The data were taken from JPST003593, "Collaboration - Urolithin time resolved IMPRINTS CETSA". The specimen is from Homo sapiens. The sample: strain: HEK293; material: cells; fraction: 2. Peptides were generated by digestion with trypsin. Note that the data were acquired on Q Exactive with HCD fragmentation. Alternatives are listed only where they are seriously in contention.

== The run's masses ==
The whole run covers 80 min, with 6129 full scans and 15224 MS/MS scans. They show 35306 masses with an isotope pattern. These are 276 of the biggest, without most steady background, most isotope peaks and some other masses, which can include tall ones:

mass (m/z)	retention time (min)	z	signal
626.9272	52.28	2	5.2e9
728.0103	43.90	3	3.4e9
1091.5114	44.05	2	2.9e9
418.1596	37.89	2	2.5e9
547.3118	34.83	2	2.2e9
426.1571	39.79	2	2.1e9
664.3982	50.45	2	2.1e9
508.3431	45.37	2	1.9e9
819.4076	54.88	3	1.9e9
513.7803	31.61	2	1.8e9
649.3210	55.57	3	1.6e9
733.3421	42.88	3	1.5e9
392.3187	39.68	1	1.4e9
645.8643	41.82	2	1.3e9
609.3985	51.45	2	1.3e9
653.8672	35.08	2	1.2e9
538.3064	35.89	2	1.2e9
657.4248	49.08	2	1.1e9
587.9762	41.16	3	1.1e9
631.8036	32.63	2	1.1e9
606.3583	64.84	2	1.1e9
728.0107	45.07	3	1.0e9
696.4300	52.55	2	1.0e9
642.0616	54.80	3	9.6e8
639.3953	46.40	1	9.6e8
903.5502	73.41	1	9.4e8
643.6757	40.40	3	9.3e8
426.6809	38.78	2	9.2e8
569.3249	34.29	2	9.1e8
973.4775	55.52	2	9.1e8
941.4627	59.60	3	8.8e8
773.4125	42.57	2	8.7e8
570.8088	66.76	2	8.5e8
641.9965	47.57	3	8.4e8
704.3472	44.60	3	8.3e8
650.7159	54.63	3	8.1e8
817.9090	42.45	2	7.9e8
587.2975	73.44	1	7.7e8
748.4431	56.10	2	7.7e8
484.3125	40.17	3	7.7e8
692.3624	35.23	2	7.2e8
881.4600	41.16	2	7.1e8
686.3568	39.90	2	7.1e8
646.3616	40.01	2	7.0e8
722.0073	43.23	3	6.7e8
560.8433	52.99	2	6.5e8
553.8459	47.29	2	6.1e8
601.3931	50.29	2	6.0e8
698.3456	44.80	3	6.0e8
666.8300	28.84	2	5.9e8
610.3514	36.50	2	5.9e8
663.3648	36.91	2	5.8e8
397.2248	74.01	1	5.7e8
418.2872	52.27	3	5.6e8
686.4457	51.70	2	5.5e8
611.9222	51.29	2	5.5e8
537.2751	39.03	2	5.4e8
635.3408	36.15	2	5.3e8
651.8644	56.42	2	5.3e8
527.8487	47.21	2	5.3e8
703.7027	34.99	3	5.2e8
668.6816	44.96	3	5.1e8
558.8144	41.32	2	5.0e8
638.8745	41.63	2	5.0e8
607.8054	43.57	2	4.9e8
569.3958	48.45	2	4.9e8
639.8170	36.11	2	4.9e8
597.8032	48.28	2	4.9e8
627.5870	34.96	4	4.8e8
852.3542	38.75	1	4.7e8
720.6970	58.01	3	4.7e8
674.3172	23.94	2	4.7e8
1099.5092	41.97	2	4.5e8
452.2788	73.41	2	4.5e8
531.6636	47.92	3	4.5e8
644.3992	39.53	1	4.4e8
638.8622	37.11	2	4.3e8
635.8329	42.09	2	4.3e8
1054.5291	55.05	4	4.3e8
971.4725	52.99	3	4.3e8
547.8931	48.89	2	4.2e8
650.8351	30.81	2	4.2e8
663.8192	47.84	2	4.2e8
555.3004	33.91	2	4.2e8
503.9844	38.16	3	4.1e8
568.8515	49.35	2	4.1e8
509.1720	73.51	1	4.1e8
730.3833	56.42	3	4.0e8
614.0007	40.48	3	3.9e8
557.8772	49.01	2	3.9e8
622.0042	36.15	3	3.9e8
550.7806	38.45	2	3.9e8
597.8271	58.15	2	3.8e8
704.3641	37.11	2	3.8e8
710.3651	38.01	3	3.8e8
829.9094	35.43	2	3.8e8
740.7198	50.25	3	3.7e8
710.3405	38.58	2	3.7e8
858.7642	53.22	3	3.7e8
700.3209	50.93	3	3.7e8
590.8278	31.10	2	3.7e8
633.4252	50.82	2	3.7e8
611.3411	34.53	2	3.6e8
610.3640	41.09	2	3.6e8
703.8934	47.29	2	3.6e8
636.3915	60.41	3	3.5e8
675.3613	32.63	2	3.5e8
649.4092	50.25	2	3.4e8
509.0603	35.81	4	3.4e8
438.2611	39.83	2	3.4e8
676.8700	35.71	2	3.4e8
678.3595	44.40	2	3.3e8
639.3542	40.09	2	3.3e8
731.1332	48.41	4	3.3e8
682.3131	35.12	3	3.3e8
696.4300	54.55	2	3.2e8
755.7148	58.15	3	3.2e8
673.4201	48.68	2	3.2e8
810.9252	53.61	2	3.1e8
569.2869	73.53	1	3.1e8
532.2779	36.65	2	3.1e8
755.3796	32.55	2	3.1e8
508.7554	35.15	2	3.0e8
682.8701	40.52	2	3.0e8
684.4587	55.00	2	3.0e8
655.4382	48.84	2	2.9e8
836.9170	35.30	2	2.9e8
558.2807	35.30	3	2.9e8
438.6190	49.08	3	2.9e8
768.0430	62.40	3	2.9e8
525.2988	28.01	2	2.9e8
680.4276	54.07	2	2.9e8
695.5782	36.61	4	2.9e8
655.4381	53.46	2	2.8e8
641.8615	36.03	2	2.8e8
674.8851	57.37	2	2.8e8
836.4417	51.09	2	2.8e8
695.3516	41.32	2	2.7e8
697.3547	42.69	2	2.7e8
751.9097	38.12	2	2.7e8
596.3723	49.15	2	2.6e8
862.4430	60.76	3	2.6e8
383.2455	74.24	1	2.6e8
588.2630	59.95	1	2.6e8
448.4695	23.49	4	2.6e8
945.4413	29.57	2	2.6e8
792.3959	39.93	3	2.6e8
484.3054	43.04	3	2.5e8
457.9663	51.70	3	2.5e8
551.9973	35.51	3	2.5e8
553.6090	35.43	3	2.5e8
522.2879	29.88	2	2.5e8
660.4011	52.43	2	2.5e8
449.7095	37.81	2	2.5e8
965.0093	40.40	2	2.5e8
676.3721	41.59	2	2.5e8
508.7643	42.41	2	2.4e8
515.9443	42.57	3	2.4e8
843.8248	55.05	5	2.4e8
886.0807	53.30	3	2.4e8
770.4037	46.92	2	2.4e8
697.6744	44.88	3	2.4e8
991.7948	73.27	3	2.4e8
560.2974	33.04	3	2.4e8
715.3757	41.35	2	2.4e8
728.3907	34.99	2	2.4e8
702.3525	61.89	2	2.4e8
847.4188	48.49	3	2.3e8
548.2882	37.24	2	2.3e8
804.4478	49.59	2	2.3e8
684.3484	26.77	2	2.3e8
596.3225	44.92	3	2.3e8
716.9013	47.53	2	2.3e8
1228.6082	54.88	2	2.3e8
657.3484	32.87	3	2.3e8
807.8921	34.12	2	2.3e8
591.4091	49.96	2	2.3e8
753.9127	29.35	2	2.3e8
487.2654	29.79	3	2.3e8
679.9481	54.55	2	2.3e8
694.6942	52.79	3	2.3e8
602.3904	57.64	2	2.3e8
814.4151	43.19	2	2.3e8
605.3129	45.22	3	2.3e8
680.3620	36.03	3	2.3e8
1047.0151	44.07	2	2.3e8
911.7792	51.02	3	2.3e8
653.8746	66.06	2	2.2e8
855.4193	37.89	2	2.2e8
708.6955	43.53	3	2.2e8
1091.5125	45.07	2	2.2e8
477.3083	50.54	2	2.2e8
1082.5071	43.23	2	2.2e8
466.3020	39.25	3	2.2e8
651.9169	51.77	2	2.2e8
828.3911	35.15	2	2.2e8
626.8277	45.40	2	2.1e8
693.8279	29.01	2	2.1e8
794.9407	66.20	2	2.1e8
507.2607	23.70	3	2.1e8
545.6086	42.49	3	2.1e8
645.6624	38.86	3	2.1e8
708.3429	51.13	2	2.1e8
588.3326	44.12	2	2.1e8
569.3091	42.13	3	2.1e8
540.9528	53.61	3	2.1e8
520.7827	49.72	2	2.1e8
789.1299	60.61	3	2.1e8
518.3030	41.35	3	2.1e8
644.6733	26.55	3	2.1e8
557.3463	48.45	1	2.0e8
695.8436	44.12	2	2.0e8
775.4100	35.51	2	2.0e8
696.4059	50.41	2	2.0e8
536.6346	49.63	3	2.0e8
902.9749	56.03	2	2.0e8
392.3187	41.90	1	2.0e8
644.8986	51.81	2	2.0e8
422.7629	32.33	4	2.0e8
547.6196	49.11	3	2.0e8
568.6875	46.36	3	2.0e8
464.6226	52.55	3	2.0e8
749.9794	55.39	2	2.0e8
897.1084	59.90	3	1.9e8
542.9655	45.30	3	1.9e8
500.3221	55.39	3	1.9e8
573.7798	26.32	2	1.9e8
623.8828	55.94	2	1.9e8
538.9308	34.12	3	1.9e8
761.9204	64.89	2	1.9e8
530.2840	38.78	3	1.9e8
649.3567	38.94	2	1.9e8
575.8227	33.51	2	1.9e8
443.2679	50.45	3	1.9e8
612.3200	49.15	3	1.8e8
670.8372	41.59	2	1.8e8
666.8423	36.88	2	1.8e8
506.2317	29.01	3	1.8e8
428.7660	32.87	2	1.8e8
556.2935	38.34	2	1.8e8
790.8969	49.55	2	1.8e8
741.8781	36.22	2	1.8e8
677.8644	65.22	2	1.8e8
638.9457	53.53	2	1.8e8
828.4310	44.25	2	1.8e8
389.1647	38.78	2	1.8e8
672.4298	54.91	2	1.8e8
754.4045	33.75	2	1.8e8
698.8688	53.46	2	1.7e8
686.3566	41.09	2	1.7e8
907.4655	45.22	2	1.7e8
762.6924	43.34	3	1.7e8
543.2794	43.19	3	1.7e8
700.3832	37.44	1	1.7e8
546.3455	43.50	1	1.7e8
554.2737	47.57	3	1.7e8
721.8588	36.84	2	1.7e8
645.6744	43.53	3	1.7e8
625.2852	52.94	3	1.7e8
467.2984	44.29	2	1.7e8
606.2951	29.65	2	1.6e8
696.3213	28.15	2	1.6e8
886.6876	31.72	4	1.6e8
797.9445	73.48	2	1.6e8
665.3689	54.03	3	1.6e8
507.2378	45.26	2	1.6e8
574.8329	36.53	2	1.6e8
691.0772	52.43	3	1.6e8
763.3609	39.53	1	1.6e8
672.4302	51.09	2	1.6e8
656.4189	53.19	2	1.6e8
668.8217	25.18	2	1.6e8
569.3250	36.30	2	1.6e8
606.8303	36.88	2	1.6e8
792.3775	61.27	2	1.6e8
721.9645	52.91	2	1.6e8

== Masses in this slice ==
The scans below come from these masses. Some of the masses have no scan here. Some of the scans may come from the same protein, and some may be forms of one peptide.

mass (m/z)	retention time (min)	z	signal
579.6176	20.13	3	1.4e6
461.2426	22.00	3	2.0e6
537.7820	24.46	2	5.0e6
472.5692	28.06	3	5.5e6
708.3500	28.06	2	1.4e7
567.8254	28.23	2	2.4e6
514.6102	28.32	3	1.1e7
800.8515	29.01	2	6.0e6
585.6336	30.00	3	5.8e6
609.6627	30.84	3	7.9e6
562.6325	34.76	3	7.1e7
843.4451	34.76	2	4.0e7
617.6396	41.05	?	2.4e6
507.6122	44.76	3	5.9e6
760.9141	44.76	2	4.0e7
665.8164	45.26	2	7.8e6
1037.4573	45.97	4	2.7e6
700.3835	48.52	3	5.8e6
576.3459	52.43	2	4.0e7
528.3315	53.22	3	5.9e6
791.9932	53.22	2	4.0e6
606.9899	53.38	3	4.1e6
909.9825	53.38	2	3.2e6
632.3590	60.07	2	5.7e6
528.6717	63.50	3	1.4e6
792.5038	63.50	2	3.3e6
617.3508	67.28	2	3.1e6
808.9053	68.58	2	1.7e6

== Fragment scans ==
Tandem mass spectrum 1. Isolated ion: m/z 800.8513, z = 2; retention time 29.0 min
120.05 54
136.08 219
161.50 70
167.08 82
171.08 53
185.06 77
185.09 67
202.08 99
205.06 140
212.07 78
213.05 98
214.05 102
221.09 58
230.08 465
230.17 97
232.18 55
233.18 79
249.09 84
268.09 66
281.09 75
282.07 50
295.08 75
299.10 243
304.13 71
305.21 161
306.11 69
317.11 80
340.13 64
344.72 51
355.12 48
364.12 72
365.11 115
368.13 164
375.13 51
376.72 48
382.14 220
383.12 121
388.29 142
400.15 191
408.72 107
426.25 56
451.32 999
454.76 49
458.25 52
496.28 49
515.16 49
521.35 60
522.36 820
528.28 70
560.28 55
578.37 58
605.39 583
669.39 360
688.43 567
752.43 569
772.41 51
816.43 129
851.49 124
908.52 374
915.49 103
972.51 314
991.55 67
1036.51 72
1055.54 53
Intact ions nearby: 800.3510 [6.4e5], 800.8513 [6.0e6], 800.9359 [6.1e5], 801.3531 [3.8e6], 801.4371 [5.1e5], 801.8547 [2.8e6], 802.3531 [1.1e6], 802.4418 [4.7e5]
Proposed sequence: no peptide assigned

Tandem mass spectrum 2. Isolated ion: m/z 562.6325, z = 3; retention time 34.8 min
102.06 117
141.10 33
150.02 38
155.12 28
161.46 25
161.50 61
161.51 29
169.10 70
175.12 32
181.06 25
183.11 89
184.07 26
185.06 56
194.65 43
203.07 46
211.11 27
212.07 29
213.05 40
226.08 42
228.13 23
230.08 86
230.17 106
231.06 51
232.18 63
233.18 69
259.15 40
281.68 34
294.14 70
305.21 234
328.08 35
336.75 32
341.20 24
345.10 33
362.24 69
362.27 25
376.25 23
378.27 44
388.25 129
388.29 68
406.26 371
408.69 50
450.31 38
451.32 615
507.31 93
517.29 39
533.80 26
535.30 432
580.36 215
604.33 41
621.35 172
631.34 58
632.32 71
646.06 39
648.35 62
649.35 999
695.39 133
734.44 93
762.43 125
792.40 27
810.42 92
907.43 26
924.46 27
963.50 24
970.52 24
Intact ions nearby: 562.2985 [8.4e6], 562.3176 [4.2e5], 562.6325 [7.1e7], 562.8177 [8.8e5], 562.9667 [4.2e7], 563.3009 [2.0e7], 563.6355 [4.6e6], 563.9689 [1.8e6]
Proposed sequence: [TMTpro]-TENLNDDEK[TMTpro]
Probability correct: 99%
Source protein: Plastin-2 (LCP1, P13796)
Assigned peaks:
102.06,immonium E
203.07,internal DD-CO
228.13,internal NL
230.08,internal ND
231.06,internal DD
281.68,y(2)-H2O++
305.21,cleaved tag
345.10,internal NDD
378.27,a(1)+
406.26,b(1)+
451.32,y(1)+
507.31,a(2)+
517.29,b(2)-H2O+
535.30,b(2)+
580.36,y(2)+
621.35,a(3)+
631.34,b(3)-H2O+
632.32,b(3)-NH3+
649.35,b(3)+
695.39,y(3)+
734.44,a(4)+
762.43,b(4)+
792.40,y(4)-H2O+
810.42,y(4)+
907.43,y(5)-NH3+
924.46,y(5)+

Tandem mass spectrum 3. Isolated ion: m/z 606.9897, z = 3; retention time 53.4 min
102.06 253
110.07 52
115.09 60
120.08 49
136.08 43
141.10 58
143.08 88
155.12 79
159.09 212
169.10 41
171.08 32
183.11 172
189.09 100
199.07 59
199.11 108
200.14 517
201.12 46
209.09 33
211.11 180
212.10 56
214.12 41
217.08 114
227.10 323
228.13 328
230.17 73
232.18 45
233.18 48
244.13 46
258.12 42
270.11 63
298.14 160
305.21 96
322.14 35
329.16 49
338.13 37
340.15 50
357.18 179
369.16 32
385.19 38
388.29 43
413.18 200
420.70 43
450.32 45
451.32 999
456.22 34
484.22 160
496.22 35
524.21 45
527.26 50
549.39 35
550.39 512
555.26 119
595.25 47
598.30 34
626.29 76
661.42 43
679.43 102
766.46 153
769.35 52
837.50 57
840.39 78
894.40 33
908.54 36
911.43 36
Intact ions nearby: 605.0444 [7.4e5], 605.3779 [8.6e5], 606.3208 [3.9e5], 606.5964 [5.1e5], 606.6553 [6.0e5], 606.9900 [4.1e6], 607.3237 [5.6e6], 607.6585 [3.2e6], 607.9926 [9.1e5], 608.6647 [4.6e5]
Proposed sequence: NLEPEWAAAASEVK[TMTpro]
Probability correct: 99%
Source protein: Protein disulfide-isomerase A6 (PDIA6, Q15084)
Assigned peaks:
102.06,immonium E
115.09,internal AA-CO
143.08,internal AA
159.09,immonium W
189.09,internal SE-CO
199.07,internal SE-H2O
199.11,internal EP-CO
200.14,a(2)+
209.09,internal EP-H2O
211.11,b(2)-NH3+
214.12,internal AAA
217.08,internal SE
227.10,internal EP
228.13,b(2)+
258.12,internal WA
305.21,cleaved tag
329.16,internal WAA
340.15,b(3)-NH3+
357.18,b(3)+
413.18,internal PEW
451.32,y(1)+
484.22,internal PEWA
550.39,y(2)+
555.26,internal PEWAA
626.29,internal PEWAAA
661.42,y(3)-H2O+
679.43,y(3)+
766.46,y(4)+
769.35,b(6)+
837.50,y(5)+
840.39,b(7)+
894.40,b(8)-NH3+
908.54,y(6)+
911.43,b(8)+

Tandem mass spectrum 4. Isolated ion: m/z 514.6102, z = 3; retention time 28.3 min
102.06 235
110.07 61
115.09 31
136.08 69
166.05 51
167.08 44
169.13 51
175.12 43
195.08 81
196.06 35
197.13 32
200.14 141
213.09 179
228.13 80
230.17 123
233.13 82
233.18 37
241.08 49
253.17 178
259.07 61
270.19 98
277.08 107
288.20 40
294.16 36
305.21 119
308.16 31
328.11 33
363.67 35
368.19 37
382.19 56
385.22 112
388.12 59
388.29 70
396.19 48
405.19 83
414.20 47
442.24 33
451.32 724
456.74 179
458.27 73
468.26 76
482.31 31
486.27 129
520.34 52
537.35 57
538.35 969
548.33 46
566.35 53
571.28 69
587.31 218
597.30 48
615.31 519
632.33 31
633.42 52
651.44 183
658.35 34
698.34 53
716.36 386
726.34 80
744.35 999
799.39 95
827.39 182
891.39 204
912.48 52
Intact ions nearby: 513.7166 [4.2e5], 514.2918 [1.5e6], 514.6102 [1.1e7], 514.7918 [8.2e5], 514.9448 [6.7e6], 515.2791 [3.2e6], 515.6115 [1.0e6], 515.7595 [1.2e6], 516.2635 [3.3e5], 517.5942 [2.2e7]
Proposed sequence: LRDTEEM[Oxidation]LSK[TMTpro]
Probability correct: 99%
Source protein: Charged multivesicular body protein 4b (CHMP4B, Q9H444)
Assigned peaks:
102.06,immonium E
253.17,b(2)-NH3+
259.07,internal EM[Oxidation]-H2O
270.19,b(2)+
277.08,internal EM[Oxidation]
305.21,cleaved tag
308.16,b(5)++
363.67,b(6)-H2O++
368.19,b(3)-NH3+
385.22,b(3)+
451.32,y(1)+
458.27,a(4)+
468.26,b(4)-H2O+
486.27,b(4)+
520.34,y(2)-H2O+
538.35,y(2)+
587.31,a(5)+
597.30,b(5)-H2O+
615.31,b(5)+
633.42,y(3)-H2O+
651.44,y(3)+
716.36,a(6)+
726.34,b(6)-H2O+
744.35,b(6)+
827.39,b(7)-CH4SO+
891.39,b(7)+

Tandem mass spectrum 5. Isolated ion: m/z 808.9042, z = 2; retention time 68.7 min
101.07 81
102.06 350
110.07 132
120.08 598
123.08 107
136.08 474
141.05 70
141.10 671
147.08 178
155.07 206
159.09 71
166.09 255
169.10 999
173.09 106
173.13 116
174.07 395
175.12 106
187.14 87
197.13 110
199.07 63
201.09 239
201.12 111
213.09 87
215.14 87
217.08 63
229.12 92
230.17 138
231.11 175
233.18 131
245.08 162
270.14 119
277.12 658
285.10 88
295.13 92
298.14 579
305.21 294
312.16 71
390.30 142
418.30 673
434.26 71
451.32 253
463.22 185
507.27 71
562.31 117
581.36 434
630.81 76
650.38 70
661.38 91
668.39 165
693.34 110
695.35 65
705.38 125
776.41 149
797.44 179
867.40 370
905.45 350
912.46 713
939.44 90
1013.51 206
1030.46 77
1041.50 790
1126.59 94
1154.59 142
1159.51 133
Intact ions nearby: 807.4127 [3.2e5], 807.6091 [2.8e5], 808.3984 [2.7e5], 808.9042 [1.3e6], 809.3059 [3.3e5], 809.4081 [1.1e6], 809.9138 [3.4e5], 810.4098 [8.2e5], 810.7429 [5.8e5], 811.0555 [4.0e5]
Proposed sequence: [TMTpro]-LYSEDELPAEF
Probability correct: 99%
Source protein: Cilia- and flagella-associated protein 20 (CFAP20, Q9Y6A4)
Assigned peaks:
102.06,immonium E
120.08,immonium F
136.08,immonium Y
166.09,y(1)+
277.12,y(2)-H2O+
295.13,y(2)+
298.14,internal PAE
305.21,cleaved tag
390.30,a(1)+
418.30,b(1)+
463.22,y(4)+
581.36,b(2)+
650.38,b(3)-H2O+
668.39,b(3)+
797.44,b(4)+
912.46,b(5)+
1013.51,a(6)+
1041.50,b(6)+
1126.59,a(7)+
1154.59,b(7)+

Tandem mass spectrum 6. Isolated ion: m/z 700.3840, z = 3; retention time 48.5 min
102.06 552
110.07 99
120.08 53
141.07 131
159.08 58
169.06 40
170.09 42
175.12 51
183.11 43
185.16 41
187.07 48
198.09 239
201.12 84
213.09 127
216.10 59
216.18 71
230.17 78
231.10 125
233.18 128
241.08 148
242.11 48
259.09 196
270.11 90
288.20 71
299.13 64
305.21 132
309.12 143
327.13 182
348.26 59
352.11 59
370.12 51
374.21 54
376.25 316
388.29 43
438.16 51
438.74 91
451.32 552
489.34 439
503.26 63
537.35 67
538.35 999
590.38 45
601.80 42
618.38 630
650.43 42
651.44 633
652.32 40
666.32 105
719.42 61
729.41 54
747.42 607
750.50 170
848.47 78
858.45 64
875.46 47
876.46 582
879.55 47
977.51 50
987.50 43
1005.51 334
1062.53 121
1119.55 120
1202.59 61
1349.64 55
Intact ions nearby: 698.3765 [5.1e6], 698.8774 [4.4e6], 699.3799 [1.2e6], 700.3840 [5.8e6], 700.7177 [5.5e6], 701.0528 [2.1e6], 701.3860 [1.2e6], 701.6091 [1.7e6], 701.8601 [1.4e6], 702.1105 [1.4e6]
Proposed sequence: [TMTpro]-ALEEEEGGTEVLSK[TMTpro]
Probability correct: 99%
Source protein: tRNA-dihydrouridine(16/17) synthase [NAD(P)(+)]-like (DUS1L, Q6P1R4)
Assigned peaks:
102.06,immonium E
141.07,internal GT-H2O
159.08,internal GT
169.06,internal EG-H2O
183.11,internal LS-H2O
187.07,internal EG
198.09,internal GGT-H2O
201.12,internal LS
213.09,internal TE-H2O
216.10,internal GGT
231.10,internal TE
241.08,internal EE-H2O
259.09,internal EE
305.21,cleaved tag
348.26,a(1)+
376.25,b(1)+
451.32,y(1)+
489.34,b(2)+
538.35,y(2)+
590.38,a(3)+
618.38,b(3)+
651.44,y(3)+
719.42,a(4)+
729.41,b(4)-H2O+
747.42,b(4)+
750.50,y(4)+
848.47,a(5)+
858.45,b(5)-H2O+
876.46,b(5)+
879.55,y(5)+
977.51,a(6)+
987.50,b(6)-H2O+
1005.51,b(6)+
1062.53,b(7)+
1119.55,b(8)+
1202.59,b(9)-H2O+
1349.64,b(10)+

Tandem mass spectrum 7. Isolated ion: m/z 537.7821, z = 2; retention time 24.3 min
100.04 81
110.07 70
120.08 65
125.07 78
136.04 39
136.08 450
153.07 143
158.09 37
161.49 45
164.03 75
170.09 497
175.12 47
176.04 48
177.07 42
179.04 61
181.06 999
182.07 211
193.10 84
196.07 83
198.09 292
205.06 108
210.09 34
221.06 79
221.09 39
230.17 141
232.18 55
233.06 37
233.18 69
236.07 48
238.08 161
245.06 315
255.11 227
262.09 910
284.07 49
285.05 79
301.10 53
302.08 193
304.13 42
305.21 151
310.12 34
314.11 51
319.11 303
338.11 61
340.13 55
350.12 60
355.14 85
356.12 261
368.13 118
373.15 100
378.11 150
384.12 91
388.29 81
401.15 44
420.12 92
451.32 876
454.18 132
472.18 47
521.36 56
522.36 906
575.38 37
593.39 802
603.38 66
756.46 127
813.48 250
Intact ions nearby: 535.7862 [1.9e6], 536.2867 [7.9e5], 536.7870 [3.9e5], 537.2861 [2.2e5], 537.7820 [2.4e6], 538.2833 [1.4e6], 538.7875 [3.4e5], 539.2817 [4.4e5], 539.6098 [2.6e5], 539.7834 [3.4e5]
Proposed sequence: NM[Oxidation]GYAAK[TMTpro]
Probability correct: 99%
Source protein: Charged multivesicular body protein 4b (CHMP4B, Q9H444)
Assigned peaks:
136.08,immonium Y
177.07,internal M[Oxidation]G-CO
193.10,internal GY-CO
198.09,b(2)-CH4SO+
205.06,internal M[Oxidation]G
221.09,internal GY
245.06,b(2)-NH3+
255.11,b(3)-CH4SO+
262.09,b(2)+
301.10,b(3)-H2O+
302.08,b(3)-NH3+
305.21,cleaved tag
319.11,b(3)+
368.13,internal M[Oxidation]GY
451.32,y(1)+
522.36,y(2)+
575.38,y(3)-H2O+
593.39,y(3)+
756.46,y(4)+
813.48,y(5)+

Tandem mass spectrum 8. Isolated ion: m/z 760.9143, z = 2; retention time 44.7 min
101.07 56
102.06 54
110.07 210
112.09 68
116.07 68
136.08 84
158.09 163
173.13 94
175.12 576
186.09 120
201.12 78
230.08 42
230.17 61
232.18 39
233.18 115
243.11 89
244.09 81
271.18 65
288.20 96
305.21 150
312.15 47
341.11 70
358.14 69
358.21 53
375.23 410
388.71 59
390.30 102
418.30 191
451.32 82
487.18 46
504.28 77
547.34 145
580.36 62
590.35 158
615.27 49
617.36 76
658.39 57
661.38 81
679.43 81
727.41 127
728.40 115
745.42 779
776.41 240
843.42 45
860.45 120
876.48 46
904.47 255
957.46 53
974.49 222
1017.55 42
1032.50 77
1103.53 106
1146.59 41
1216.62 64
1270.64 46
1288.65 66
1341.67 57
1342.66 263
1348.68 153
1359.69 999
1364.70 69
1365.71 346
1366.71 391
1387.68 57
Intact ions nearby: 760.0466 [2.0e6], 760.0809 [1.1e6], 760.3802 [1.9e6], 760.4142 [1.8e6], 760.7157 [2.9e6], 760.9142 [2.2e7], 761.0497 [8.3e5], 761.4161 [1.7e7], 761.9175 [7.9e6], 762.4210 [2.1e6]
Proposed sequence: [TMTpro]-LENDQIESLR
Probability correct: 99%
Source protein: Methionine--tRNA ligase, cytoplasmic (MARS1, P56192)
Assigned peaks:
101.07,immonium Q
102.06,immonium E
112.09,immonium R-NH3
158.09,y(1)-NH3+
173.13,internal SL-CO
175.12,y(1)+
201.12,internal SL
230.08,internal ND
244.09,internal EN
271.18,y(2)-NH3+
288.20,y(2)+
305.21,cleaved tag
358.14,internal NDQ
358.21,y(3)-NH3+
375.23,y(3)+
390.30,a(1)+
418.30,b(1)+
487.18,internal ENDQ
504.28,y(4)+
547.34,b(2)+
617.36,y(5)+
661.38,b(3)+
727.41,y(6)-H2O+
728.40,y(6)-NH3+
745.42,y(6)+
776.41,b(4)+
843.42,y(7)-NH3+
860.45,y(7)+
876.48,a(5)+
904.47,b(5)+
957.46,y(8)-NH3+
974.49,y(8)+
1017.55,b(6)+
1103.53,y(9)+
1146.59,b(7)+

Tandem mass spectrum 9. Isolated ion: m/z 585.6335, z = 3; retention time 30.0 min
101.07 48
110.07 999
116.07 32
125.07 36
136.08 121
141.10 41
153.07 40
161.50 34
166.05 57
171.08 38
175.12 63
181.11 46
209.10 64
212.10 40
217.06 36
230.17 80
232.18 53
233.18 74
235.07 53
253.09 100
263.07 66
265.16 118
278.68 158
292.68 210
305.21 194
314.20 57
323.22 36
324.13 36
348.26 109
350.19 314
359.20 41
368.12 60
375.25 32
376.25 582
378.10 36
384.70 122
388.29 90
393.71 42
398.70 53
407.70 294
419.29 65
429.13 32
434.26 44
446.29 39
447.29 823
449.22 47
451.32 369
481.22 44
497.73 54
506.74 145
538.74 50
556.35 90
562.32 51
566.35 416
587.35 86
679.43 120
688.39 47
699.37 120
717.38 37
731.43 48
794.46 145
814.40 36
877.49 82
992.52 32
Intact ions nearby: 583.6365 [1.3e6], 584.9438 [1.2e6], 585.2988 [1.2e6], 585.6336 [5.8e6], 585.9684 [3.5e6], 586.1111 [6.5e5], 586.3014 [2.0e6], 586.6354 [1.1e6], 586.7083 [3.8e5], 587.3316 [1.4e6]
Proposed sequence: [TMTpro]-AAHDN[Deamidated]M[Oxidation]DIDK[TMTpro]
Probability correct: 99%
Source protein: Charged multivesicular body protein 4b (CHMP4B, Q9H444) (or a close relative)
Assigned peaks:
110.07,immonium H
181.11,internal AH-CO
209.10,internal AH
235.07,internal N[Deamidated]M[Oxidation]-CO
253.09,internal HD
263.07,internal N[Deamidated]M[Oxidation]
292.68,b(3)++
305.21,cleaved tag
324.13,internal AHD
348.26,a(1)+
350.19,b(4)++
368.12,internal HDN[Deamidated]
376.25,b(1)+
378.10,internal DN[Deamidated]M[Oxidation]
398.70,b(5)-H2O++
407.70,b(5)++
419.29,a(2)+
447.29,b(2)+
451.32,y(1)+
481.22,b(6)++
538.74,b(7)++
556.35,a(3)+
566.35,y(2)+
679.43,y(3)+
699.37,b(4)+
794.46,y(4)+
814.40,b(5)+
877.49,y(5)-CH4SO+
992.52,y(6)-CH4SO+

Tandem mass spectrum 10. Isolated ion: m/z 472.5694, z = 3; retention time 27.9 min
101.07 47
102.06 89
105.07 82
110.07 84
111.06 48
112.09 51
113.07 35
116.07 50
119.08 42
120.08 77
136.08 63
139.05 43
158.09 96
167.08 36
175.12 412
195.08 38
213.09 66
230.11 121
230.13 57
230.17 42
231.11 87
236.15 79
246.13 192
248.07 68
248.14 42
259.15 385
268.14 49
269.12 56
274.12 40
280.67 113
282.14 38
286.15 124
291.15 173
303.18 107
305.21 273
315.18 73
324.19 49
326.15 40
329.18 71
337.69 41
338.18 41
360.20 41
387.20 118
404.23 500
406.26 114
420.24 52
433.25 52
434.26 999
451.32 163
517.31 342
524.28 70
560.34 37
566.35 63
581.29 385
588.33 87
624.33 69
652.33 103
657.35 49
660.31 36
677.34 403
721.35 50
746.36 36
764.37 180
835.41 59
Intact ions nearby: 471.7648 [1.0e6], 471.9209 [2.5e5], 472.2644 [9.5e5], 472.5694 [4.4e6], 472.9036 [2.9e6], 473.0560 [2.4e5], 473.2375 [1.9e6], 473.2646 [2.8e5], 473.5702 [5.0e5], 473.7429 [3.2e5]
Proposed sequence: [TMTpro]-EM[Oxidation]ASC[Carbamidomethyl]ITQR
Probability correct: 99%
Source protein: Pre-rRNA-processing protein TSR2 homolog (TSR2, Q969E8)
Assigned peaks:
101.07,immonium Q
102.06,immonium E
112.09,immonium R-NH3
158.09,y(1)-NH3+
175.12,y(1)+
230.11,internal TQ
246.13,internal C[Carbamidomethyl]I-CO
248.07,internal SC[Carbamidomethyl]
274.12,internal C[Carbamidomethyl]I
286.15,y(2)-NH3+
303.18,y(2)+
305.21,cleaved tag
387.20,y(3)-NH3+
404.23,y(3)+
406.26,a(1)+
434.26,b(1)+
517.31,y(4)+
581.29,b(2)+
588.33,b(3)-CH4SO+
624.33,a(3)+
652.33,b(3)+
660.31,y(5)-NH3+
677.34,y(5)+
721.35,b(4)-H2O+
746.36,y(6)-H2O+
764.37,y(6)+
835.41,y(7)+

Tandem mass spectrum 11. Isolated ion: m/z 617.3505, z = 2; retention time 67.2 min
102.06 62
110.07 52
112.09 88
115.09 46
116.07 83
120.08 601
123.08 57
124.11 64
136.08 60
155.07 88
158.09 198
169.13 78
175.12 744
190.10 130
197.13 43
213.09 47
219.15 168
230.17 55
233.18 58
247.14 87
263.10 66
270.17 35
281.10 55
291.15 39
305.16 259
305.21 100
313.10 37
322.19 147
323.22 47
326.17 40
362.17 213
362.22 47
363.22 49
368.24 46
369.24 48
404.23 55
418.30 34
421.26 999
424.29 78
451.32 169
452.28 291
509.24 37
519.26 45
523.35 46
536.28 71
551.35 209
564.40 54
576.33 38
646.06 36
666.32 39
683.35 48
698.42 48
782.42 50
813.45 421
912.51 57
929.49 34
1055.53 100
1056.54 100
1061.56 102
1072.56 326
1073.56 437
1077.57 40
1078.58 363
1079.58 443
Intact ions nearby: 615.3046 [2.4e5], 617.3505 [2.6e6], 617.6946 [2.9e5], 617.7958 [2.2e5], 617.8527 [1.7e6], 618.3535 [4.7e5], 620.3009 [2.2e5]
Proposed sequence: [TMTpro]-FVFDVFR
Probability correct: 99%
Source protein: UDP-N-acetylhexosamine pyrophosphorylase-like protein 1 (UAP1L1, Q3KQV9)
Assigned peaks:
112.09,immonium R-NH3
120.08,immonium F
158.09,y(1)-NH3+
175.12,y(1)+
219.15,internal VF-CO
247.14,internal VF
263.10,internal FD
305.16,y(2)-NH3+
305.21,cleaved tag
322.19,y(2)+
362.17,internal VFD
404.23,y(3)-NH3+
421.26,y(3)+
424.29,a(1)+
452.28,b(1)+
509.24,internal FDVF
519.26,y(4)-NH3+
523.35,a(2)+
536.28,y(4)+
551.35,b(2)+
666.32,y(5)-NH3+
683.35,y(5)+
698.42,b(3)+
782.42,y(6)+
813.45,b(4)+
912.51,b(5)+

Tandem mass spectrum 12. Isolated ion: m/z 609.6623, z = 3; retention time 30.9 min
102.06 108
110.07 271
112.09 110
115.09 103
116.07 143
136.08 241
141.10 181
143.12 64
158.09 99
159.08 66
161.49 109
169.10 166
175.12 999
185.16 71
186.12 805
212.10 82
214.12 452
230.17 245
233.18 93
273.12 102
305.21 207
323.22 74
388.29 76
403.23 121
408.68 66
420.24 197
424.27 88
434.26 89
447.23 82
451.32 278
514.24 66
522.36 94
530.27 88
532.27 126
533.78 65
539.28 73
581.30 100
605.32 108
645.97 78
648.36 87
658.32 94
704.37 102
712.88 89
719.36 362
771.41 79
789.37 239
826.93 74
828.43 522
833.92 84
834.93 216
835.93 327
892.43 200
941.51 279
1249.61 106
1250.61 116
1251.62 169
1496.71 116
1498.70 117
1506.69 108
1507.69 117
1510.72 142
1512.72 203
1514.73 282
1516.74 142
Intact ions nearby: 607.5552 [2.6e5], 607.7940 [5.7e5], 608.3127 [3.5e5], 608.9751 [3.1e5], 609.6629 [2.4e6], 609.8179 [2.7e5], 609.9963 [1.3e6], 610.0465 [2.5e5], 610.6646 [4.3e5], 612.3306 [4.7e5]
Proposed sequence: [TMTpro]-DGK[TMTpro]EGAEEIDR
Probability correct: 99%
Source protein: Pre-mRNA-splicing factor 38B (PRPF38B, Q5VTL8)
Assigned peaks:
102.06,immonium E
112.09,immonium R-NH3
158.09,y(1)-NH3+
175.12,y(1)+
273.12,y(2)-NH3+
305.21,cleaved tag
403.23,y(3)+
420.24,b(1)+
532.27,y(4)+
648.36,b(7)++
704.37,y(10)++
712.88,b(8)++
789.37,y(7)+
826.93,b(10)++

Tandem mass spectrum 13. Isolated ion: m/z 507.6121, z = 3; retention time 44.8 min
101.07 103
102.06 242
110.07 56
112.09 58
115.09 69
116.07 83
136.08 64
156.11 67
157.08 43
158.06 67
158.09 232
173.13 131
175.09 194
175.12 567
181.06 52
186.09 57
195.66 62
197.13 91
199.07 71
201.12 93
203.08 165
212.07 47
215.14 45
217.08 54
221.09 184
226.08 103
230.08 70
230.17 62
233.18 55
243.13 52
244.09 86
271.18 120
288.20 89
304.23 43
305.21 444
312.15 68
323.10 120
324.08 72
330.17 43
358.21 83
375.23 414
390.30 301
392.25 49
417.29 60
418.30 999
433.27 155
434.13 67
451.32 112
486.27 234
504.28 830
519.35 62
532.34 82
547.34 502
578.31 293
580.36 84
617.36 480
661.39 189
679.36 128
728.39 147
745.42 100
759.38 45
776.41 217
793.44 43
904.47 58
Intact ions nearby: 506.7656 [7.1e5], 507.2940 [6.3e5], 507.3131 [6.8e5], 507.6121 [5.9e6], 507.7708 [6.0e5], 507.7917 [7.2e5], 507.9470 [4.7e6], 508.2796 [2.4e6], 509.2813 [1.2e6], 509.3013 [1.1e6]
Same neutral mass as scan 8, in a different charge state and at about the same time. Recurring here: that scan's b(4)+, b(5)+, y(1)+, y(2)+, y(3)+, y(4)+, y(5)+ and y(6)+.
Proposed sequence: [TMTpro]-LENDQIESLR
Probability correct: 99%
Source protein: Methionine--tRNA ligase, cytoplasmic (MARS1, P56192)
Assigned peaks:
101.07,immonium Q
102.06,immonium E
112.09,immonium R-NH3
158.09,y(1)-NH3+
173.13,internal SL-CO
175.12,y(1)+
199.07,internal ES-H2O
201.12,internal SL
215.14,internal IE-CO
217.08,internal ES
226.08,internal EN-H2O
230.08,internal ND
243.13,internal IE
244.09,internal EN
271.18,y(2)-NH3+
288.20,y(2)+
305.21,cleaved tag
312.15,internal IES-H2O
330.17,internal IES
358.21,y(3)-NH3+
375.23,y(3)+
390.30,a(1)+
418.30,b(1)+
486.27,y(4)-H2O+
504.28,y(4)+
519.35,a(2)+
547.34,b(2)+
617.36,y(5)+
661.39,b(3)+
728.39,y(6)-NH3+
745.42,y(6)+
759.38,b(4)-NH3+
776.41,b(4)+
904.47,b(5)+

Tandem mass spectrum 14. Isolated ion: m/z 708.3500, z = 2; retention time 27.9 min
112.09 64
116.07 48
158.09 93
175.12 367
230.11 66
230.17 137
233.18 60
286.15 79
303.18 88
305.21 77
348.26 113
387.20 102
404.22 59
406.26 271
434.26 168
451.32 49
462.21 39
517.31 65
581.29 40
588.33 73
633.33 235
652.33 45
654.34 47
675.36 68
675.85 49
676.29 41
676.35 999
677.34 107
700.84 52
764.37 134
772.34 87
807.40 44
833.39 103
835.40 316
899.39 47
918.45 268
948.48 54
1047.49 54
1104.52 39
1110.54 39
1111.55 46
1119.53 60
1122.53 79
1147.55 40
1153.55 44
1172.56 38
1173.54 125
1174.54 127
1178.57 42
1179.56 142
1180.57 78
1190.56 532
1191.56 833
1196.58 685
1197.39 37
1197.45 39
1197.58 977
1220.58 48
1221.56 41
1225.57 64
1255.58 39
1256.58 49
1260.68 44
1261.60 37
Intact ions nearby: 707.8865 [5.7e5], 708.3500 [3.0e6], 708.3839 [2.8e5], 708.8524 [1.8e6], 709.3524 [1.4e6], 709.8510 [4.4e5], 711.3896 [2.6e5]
The same neutral mass as scan 10, in a different charge state and at about the same time. The peaks in common include that scan's b(3)+, y(1)+, y(2)+, y(3)+, y(4)+, y(5)+, y(6)+ and y(7)+.
Proposed sequence: [TMTpro]-EM[Oxidation]ASC[Carbamidomethyl]ITQR
Probability correct: 99%
Source protein: Pre-rRNA-processing protein TSR2 homolog (TSR2, Q969E8)
Assigned peaks:
112.09,immonium R-NH3
158.09,y(1)-NH3+
175.12,y(1)+
286.15,y(2)-NH3+
303.18,y(2)+
305.21,cleaved tag
387.20,y(3)-NH3+
404.22,y(3)+
406.26,a(1)+
434.26,b(1)+
517.31,y(4)+
581.29,b(2)+
588.33,b(3)-CH4SO+
652.33,b(3)+
675.36,b(4)-CH4SO+
676.35,prec-CH4SO++
677.34,y(5)+
764.37,y(6)+
835.40,y(7)+
899.39,b(5)+
918.45,y(8)-CH4SO+
948.48,b(6)-CH4SO+

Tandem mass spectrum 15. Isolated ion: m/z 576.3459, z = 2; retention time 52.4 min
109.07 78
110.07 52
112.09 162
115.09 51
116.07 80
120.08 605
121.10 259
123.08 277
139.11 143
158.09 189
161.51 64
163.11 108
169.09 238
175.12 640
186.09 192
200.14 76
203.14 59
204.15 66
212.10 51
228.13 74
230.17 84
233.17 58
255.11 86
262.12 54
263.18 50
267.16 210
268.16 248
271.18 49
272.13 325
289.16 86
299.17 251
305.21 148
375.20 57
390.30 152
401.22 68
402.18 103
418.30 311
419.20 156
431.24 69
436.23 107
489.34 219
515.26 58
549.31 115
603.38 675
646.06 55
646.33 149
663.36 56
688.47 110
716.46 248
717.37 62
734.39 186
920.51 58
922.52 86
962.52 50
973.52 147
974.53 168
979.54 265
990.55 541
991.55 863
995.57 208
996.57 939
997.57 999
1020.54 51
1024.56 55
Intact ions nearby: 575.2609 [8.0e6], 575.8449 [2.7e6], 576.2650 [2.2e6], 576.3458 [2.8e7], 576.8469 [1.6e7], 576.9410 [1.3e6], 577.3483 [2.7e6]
Proposed sequence: [TMTpro]-IANLFNR
Probability correct: 99%
Source protein: Plastin-2 (LCP1, P13796)
Assigned peaks:
112.09,immonium R-NH3
120.08,immonium F
158.09,y(1)-NH3+
175.12,y(1)+
272.13,y(2)-NH3+
289.16,y(2)+
299.17,internal ANL
305.21,cleaved tag
375.20,internal NLF
390.30,a(1)+
418.30,b(1)+
419.20,y(3)-NH3+
436.23,y(3)+
489.34,b(2)+
549.31,y(4)+
603.38,b(3)+
646.33,y(5)-NH3+
663.36,y(5)+
688.47,a(4)+
716.46,b(4)+
717.37,y(6)-NH3+
734.39,y(6)+

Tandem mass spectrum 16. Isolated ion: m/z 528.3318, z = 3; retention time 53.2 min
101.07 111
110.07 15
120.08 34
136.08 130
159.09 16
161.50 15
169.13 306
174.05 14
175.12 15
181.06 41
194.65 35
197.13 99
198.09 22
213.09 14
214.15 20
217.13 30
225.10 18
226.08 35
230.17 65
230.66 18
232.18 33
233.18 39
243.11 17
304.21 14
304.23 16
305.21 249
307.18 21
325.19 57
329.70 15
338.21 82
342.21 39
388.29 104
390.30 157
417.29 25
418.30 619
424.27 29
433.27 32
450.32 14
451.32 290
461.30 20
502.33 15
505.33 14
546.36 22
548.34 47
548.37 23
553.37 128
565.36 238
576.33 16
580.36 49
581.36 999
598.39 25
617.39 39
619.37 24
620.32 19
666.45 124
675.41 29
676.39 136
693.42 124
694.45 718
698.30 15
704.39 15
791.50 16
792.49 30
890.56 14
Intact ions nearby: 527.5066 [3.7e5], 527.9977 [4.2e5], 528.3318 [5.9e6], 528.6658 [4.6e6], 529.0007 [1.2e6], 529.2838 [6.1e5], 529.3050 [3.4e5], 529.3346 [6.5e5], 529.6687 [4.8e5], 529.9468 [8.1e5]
Proposed sequence: [TMTpro]-LYLPVQNK[TMTpro]
Probability correct: 99%
Source protein: Cilia- and flagella-associated protein 20 (CFAP20, Q9Y6A4)
Assigned peaks:
101.07,immonium Q
136.08,immonium Y
169.13,internal PV-CO
197.13,internal PV
243.11,internal QN
305.21,cleaved tag
325.19,internal PVQ
390.30,a(1)+
418.30,b(1)+
451.32,y(1)+
548.34,y(2)-NH3+
553.37,a(2)+
565.36,y(2)+
581.36,b(2)+
666.45,a(3)+
675.41,y(3)-H2O+
676.39,y(3)-NH3+
693.42,y(3)+
694.45,b(3)+
791.50,b(4)+
792.49,y(4)+
890.56,b(5)+

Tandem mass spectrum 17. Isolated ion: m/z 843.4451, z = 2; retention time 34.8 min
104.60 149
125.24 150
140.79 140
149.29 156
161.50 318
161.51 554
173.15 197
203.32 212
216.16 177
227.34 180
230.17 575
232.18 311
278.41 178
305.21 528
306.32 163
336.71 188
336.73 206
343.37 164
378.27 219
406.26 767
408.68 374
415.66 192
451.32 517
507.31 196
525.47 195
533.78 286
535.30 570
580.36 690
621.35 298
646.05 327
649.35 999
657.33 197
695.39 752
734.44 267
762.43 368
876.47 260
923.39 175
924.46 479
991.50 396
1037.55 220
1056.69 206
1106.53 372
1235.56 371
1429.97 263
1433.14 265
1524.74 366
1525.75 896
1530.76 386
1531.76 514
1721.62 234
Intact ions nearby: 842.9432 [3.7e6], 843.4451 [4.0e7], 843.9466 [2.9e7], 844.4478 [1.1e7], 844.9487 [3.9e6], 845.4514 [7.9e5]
Same neutral mass as scan 2, in a different charge state and at about the same time. Recurring here: scan 2's b(1)+, b(2)+, b(3)+, b(4)+, y(1)+, y(2)+, y(3)+ and y(5)+.
Proposed sequence: [TMTpro]-TENLNDDEK[TMTpro]
Probability correct: 99%
Source protein: Plastin-2 (LCP1, P13796)
Assigned peaks:
305.21,cleaved tag
378.27,a(1)+
406.26,b(1)+
451.32,y(1)+
507.31,a(2)+
535.30,b(2)+
580.36,y(2)+
621.35,a(3)+
649.35,b(3)+
695.39,y(3)+
734.44,a(4)+
762.43,b(4)+
876.47,b(5)+
924.46,y(5)+
991.50,b(6)+
1037.55,y(6)+
1106.53,b(7)+
1235.56,b(8)+

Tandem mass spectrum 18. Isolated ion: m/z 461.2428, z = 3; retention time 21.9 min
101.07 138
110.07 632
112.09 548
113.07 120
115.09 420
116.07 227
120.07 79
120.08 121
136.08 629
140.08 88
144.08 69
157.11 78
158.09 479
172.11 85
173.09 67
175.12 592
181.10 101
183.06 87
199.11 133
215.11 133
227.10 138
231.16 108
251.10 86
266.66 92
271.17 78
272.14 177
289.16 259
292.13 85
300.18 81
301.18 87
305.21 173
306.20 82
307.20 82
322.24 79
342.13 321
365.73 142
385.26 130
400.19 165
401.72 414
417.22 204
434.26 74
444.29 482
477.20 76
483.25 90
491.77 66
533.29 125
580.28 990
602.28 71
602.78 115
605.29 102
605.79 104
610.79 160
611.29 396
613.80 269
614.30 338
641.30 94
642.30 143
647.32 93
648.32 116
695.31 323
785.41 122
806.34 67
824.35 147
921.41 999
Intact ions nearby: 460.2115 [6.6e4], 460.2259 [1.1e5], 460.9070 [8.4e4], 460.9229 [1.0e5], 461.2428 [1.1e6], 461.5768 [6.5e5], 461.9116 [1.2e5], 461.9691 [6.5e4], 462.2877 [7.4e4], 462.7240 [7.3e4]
Proposed sequence: [TMTpro]-RPEDYQGGR
Probability correct: 99%
Source protein: Protein disulfide-isomerase A6 (PDIA6, Q15084)
Assigned peaks:
101.07,immonium Q
112.09,immonium R-NH3
136.08,immonium Y
157.11,y(1)-H2O+
158.09,y(1)-NH3+
175.12,y(1)+
199.11,internal PE-CO
215.11,y(2)-NH3+
227.10,internal PE
231.16,b(1)++
271.17,b(2)-NH3++
272.14,y(3)-NH3+
289.16,y(3)+
292.13,internal YQ
305.21,cleaved tag
342.13,internal PED
400.19,y(4)-NH3+
401.72,b(4)++
417.22,y(4)+
483.25,b(5)++
580.28,y(5)+
695.31,y(6)+
785.41,b(4)-NH3+
806.34,y(7)-H2O+
824.35,y(7)+
921.41,y(8)+

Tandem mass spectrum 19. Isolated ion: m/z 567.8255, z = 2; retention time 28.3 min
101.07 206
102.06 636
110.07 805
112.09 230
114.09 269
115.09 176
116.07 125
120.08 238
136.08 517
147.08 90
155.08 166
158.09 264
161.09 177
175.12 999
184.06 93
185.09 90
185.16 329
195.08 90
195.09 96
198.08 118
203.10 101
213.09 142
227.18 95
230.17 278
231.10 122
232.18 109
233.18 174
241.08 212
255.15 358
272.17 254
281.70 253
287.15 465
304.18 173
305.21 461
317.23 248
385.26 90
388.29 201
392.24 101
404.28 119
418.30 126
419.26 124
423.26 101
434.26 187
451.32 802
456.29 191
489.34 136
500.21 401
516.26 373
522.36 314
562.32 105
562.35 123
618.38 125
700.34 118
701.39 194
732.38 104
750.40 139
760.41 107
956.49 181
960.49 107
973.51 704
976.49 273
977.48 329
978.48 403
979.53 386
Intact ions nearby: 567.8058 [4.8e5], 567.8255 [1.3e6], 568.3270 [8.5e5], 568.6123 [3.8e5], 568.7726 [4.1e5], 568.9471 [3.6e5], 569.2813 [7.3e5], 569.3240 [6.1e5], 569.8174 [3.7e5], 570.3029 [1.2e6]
Proposed sequence: [TMTpro]-EQSTLPR
Probability correct: 95%
Source protein: mRNA-decapping enzyme 1B (DCP1B, Q8IZD4)
Assigned peaks:
101.07,immonium Q
102.06,immonium E
112.09,immonium R-NH3
158.09,y(1)-NH3+
175.12,y(1)+
255.15,y(2)-NH3+
272.17,y(2)+
305.21,cleaved tag
385.26,y(3)+
434.26,b(1)+
562.32,b(2)+
701.39,y(6)+
732.38,b(4)-H2O+
750.40,b(4)+

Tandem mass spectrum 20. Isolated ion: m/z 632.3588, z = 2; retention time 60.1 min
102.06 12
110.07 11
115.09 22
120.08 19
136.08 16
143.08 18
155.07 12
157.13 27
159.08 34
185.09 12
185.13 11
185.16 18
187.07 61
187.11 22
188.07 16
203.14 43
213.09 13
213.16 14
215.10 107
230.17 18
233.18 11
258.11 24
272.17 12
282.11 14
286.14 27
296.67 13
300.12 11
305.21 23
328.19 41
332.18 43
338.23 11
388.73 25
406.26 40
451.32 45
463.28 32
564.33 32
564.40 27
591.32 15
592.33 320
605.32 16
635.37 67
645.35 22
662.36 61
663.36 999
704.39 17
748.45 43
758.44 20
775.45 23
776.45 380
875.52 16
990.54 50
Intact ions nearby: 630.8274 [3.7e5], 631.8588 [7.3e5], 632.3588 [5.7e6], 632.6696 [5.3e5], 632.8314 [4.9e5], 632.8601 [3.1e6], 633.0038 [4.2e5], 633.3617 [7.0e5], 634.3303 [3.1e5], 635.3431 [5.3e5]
Proposed sequence: [TMTpro]-TGEAIVDAAL
Probability correct: 99%
Source protein: Protein disulfide-isomerase A6 (PDIA6, Q15084)
Assigned peaks:
102.06,immonium E
115.09,internal AA-CO
143.08,internal AA
159.08,internal GE-CO
185.13,y(2)-H2O+
185.16,internal IV-CO
187.07,internal GE
187.11,internal VD-CO
203.14,y(2)+
213.16,internal IV
215.10,internal VD
258.11,internal GEA
286.14,internal VDA
305.21,cleaved tag
328.19,internal IVD
406.26,b(1)+
463.28,b(2)+
564.33,a(3)+
592.33,b(3)+
635.37,a(4)+
645.35,b(4)-H2O+
663.36,b(4)+
748.45,a(5)+
758.44,b(5)-H2O+
776.45,b(5)+
875.52,b(6)+
990.54,b(7)+

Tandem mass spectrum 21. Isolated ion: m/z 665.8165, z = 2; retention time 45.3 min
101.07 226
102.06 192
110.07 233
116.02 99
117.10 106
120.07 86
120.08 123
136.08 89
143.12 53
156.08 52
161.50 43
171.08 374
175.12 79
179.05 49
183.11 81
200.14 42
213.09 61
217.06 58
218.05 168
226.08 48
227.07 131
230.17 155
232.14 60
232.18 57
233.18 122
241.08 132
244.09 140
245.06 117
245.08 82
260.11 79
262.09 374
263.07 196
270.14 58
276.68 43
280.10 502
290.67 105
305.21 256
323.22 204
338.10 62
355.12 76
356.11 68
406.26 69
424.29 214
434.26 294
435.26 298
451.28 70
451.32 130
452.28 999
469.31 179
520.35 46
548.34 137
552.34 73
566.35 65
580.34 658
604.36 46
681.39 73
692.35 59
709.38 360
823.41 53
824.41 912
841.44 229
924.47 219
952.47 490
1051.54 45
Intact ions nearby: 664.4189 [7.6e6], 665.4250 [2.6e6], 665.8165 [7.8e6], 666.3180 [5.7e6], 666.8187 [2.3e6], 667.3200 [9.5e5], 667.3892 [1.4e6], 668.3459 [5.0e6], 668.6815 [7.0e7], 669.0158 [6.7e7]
Proposed sequence: [TMTpro]-FQEDQVC[Carbamidomethyl]T
Probability correct: 99%
Source protein: Zinc-regulated GTPase metalloprotein activator 1A (ZNG1A, Q9BRT8)
Assigned peaks:
101.07,immonium Q
102.06,y(1)-H2O+
120.07,y(1)+
120.08,immonium F
227.07,internal ED-H2O
244.09,internal DQ
245.08,internal ED
260.11,internal VC[Carbamidomethyl]
262.09,y(2)-H2O+
280.10,y(2)+
305.21,cleaved tag
424.29,a(1)+
452.28,b(1)+
552.34,a(2)+
580.34,b(2)+
681.39,a(3)+
692.35,b(3)-NH3+
709.38,b(3)+
824.41,b(4)+
924.47,a(5)+
952.47,b(5)+
1051.54,b(6)+

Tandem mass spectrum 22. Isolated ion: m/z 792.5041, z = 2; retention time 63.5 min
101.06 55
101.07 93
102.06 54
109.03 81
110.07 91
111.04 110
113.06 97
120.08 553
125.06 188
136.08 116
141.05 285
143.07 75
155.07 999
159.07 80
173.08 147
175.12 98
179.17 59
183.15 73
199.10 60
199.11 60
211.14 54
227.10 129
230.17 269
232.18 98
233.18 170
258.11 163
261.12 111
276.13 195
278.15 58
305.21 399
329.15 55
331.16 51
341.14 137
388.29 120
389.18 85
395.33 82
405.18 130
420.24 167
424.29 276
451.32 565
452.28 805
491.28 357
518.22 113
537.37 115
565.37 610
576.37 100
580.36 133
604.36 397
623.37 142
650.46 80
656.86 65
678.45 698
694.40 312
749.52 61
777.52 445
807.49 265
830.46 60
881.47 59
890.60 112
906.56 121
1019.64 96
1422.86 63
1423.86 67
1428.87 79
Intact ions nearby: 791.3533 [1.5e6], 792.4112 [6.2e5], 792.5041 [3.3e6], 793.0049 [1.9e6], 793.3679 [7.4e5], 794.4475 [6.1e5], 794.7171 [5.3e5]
Proposed sequence: [TMTpro]-FILVLNEK[TMTpro]
Probability correct: 99%
Source protein: DNA repair protein XRCC4 (XRCC4, Q13426)
Assigned peaks:
102.06,immonium E
120.08,immonium F
305.21,cleaved tag
424.29,a(1)+
451.32,y(1)+
452.28,b(1)+
537.37,a(2)+
565.37,b(2)+
580.36,y(2)+
650.46,a(3)+
678.45,b(3)+
694.40,y(3)+
749.52,a(4)+
777.52,b(4)+
807.49,y(4)+
890.60,b(5)+
906.56,y(5)+
1019.64,y(6)+

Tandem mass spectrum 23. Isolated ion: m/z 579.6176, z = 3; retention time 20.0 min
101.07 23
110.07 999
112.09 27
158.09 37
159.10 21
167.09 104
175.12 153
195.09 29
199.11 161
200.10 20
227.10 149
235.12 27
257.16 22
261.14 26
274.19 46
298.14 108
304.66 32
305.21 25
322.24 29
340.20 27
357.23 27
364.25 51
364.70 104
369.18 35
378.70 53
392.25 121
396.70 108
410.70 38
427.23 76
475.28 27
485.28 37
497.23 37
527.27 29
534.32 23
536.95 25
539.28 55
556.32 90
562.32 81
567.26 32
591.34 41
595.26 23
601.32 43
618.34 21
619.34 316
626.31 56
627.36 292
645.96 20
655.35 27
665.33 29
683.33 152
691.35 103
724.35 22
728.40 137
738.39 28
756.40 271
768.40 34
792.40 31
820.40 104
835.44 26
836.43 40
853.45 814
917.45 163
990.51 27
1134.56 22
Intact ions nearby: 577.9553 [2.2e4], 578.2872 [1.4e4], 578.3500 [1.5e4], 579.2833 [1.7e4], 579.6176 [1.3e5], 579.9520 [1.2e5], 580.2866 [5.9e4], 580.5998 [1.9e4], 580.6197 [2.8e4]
Proposed sequence: [TMTpro]-SM[Oxidation]SGHPEAAQM[Oxidation]VR
Probability correct: 99%
Source protein: Cytoskeleton-associated protein 5 (CKAP5, Q14008)
Assigned peaks:
101.07,immonium Q
110.07,immonium H
112.09,immonium R-NH3
158.09,y(1)-NH3+
175.12,y(1)+
257.16,y(2)-NH3+
274.19,y(2)+
298.14,internal PEA
305.21,cleaved tag
357.23,y(3)-CH4SO+
364.25,a(1)+
369.18,internal PEAA
392.25,b(1)+
410.70,b(5)++
475.28,b(2)-CH4SO+
485.28,y(4)-CH4SO+
497.23,internal PEAAQ
539.28,b(2)+
556.32,y(5)-CH4SO+
562.32,b(3)-CH4SO+
619.34,b(4)-CH4SO+
626.31,b(3)+
627.36,y(6)-CH4SO+
665.33,b(4)-H2O+
683.33,b(4)+
691.35,y(6)+
756.40,y(7)-CH4SO+
792.40,a(5)+
820.40,b(5)+
853.45,y(8)-CH4SO+
917.45,b(6)+
990.51,y(9)-CH4SO+
1134.56,y(11)-CH4SO+

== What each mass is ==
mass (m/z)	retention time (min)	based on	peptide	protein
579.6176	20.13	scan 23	[TMTpro]-SM[Oxidation]SGHPEAAQM[Oxidation]VR	CKAP5
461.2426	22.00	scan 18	[TMTpro]-RPEDYQGGR	PDIA6
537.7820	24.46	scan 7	NM[Oxidation]GYAAK[TMTpro]	CHMP4B
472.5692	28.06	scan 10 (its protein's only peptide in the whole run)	[TMTpro]-EM[Oxidation]ASC[Carbamidomethyl]ITQR	TSR2 (rests on one peptide)
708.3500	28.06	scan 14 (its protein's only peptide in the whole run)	[TMTpro]-EM[Oxidation]ASC[Carbamidomethyl]ITQR	TSR2 (rests on one peptide)
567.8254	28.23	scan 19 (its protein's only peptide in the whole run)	[TMTpro]-EQSTLPR	DCP1B (rests on one peptide)
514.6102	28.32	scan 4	LRDTEEM[Oxidation]LSK[TMTpro]	CHMP4B
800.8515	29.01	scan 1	unknown	-
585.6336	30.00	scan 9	[TMTpro]-AAHDN[Deamidated]M[Oxidation]DIDK[TMTpro]	CHMP4B (or a close relative)
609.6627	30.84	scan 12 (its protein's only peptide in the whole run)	[TMTpro]-DGK[TMTpro]EGAEEIDR	PRPF38B (rests on one peptide)
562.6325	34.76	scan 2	[TMTpro]-TENLNDDEK[TMTpro]	LCP1
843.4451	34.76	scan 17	[TMTpro]-TENLNDDEK[TMTpro]	LCP1
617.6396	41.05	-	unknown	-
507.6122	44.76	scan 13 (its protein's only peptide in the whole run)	[TMTpro]-LENDQIESLR	MARS1 (rests on one peptide)
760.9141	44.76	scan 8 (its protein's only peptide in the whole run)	[TMTpro]-LENDQIESLR	MARS1 (rests on one peptide)
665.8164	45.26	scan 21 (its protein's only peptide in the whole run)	[TMTpro]-FQEDQVC[Carbamidomethyl]T	ZNG1A (rests on one peptide)
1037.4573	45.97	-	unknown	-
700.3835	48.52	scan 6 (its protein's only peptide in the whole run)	[TMTpro]-ALEEEEGGTEVLSK[TMTpro]	DUS1L (rests on one peptide)
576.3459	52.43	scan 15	[TMTpro]-IANLFNR	LCP1
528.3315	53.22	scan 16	[TMTpro]-LYLPVQNK[TMTpro]	CFAP20
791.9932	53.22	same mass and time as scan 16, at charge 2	[TMTpro]-LYLPVQNK[TMTpro]	CFAP20
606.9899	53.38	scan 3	NLEPEWAAAASEVK[TMTpro]	PDIA6
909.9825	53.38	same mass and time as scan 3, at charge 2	NLEPEWAAAASEVK[TMTpro]	PDIA6
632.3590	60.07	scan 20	[TMTpro]-TGEAIVDAAL	PDIA6
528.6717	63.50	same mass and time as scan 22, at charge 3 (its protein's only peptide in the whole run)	[TMTpro]-FILVLNEK[TMTpro]	XRCC4 (rests on one peptide)
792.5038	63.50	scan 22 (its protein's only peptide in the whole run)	[TMTpro]-FILVLNEK[TMTpro]	XRCC4 (rests on one peptide)
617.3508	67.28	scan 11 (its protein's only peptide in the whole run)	[TMTpro]-FVFDVFR	UAP1L1 (rests on one peptide)
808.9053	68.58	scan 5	[TMTpro]-LYSEDELPAEF	CFAP20

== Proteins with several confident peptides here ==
- Scans 2, 15 and 17: 2 peptides of Plastin-2 (LCP1, P13796). These scans cover residues 367-373 and 571-579 of its 627 residues.
- Scans 3, 18 and 20: 3 peptides of Protein disulfide-isomerase A6 (PDIA6, Q15084). These scans cover residues 110-128 and 195-208 of its 440 residues.
- Scans 4, 7 and 9: 3 peptides of Charged multivesicular body protein 4b (CHMP4B, Q9H444). These scans cover residues 29-38, 108-114 and 118-127 of its 224 residues. 1 of the peptides could also come from a close relative.
- Scans 5 and 16: 2 peptides of Cilia- and flagella-associated protein 20 (CFAP20, Q9Y6A4). These scans cover residues 171-181 and 183-190 of its 193 residues.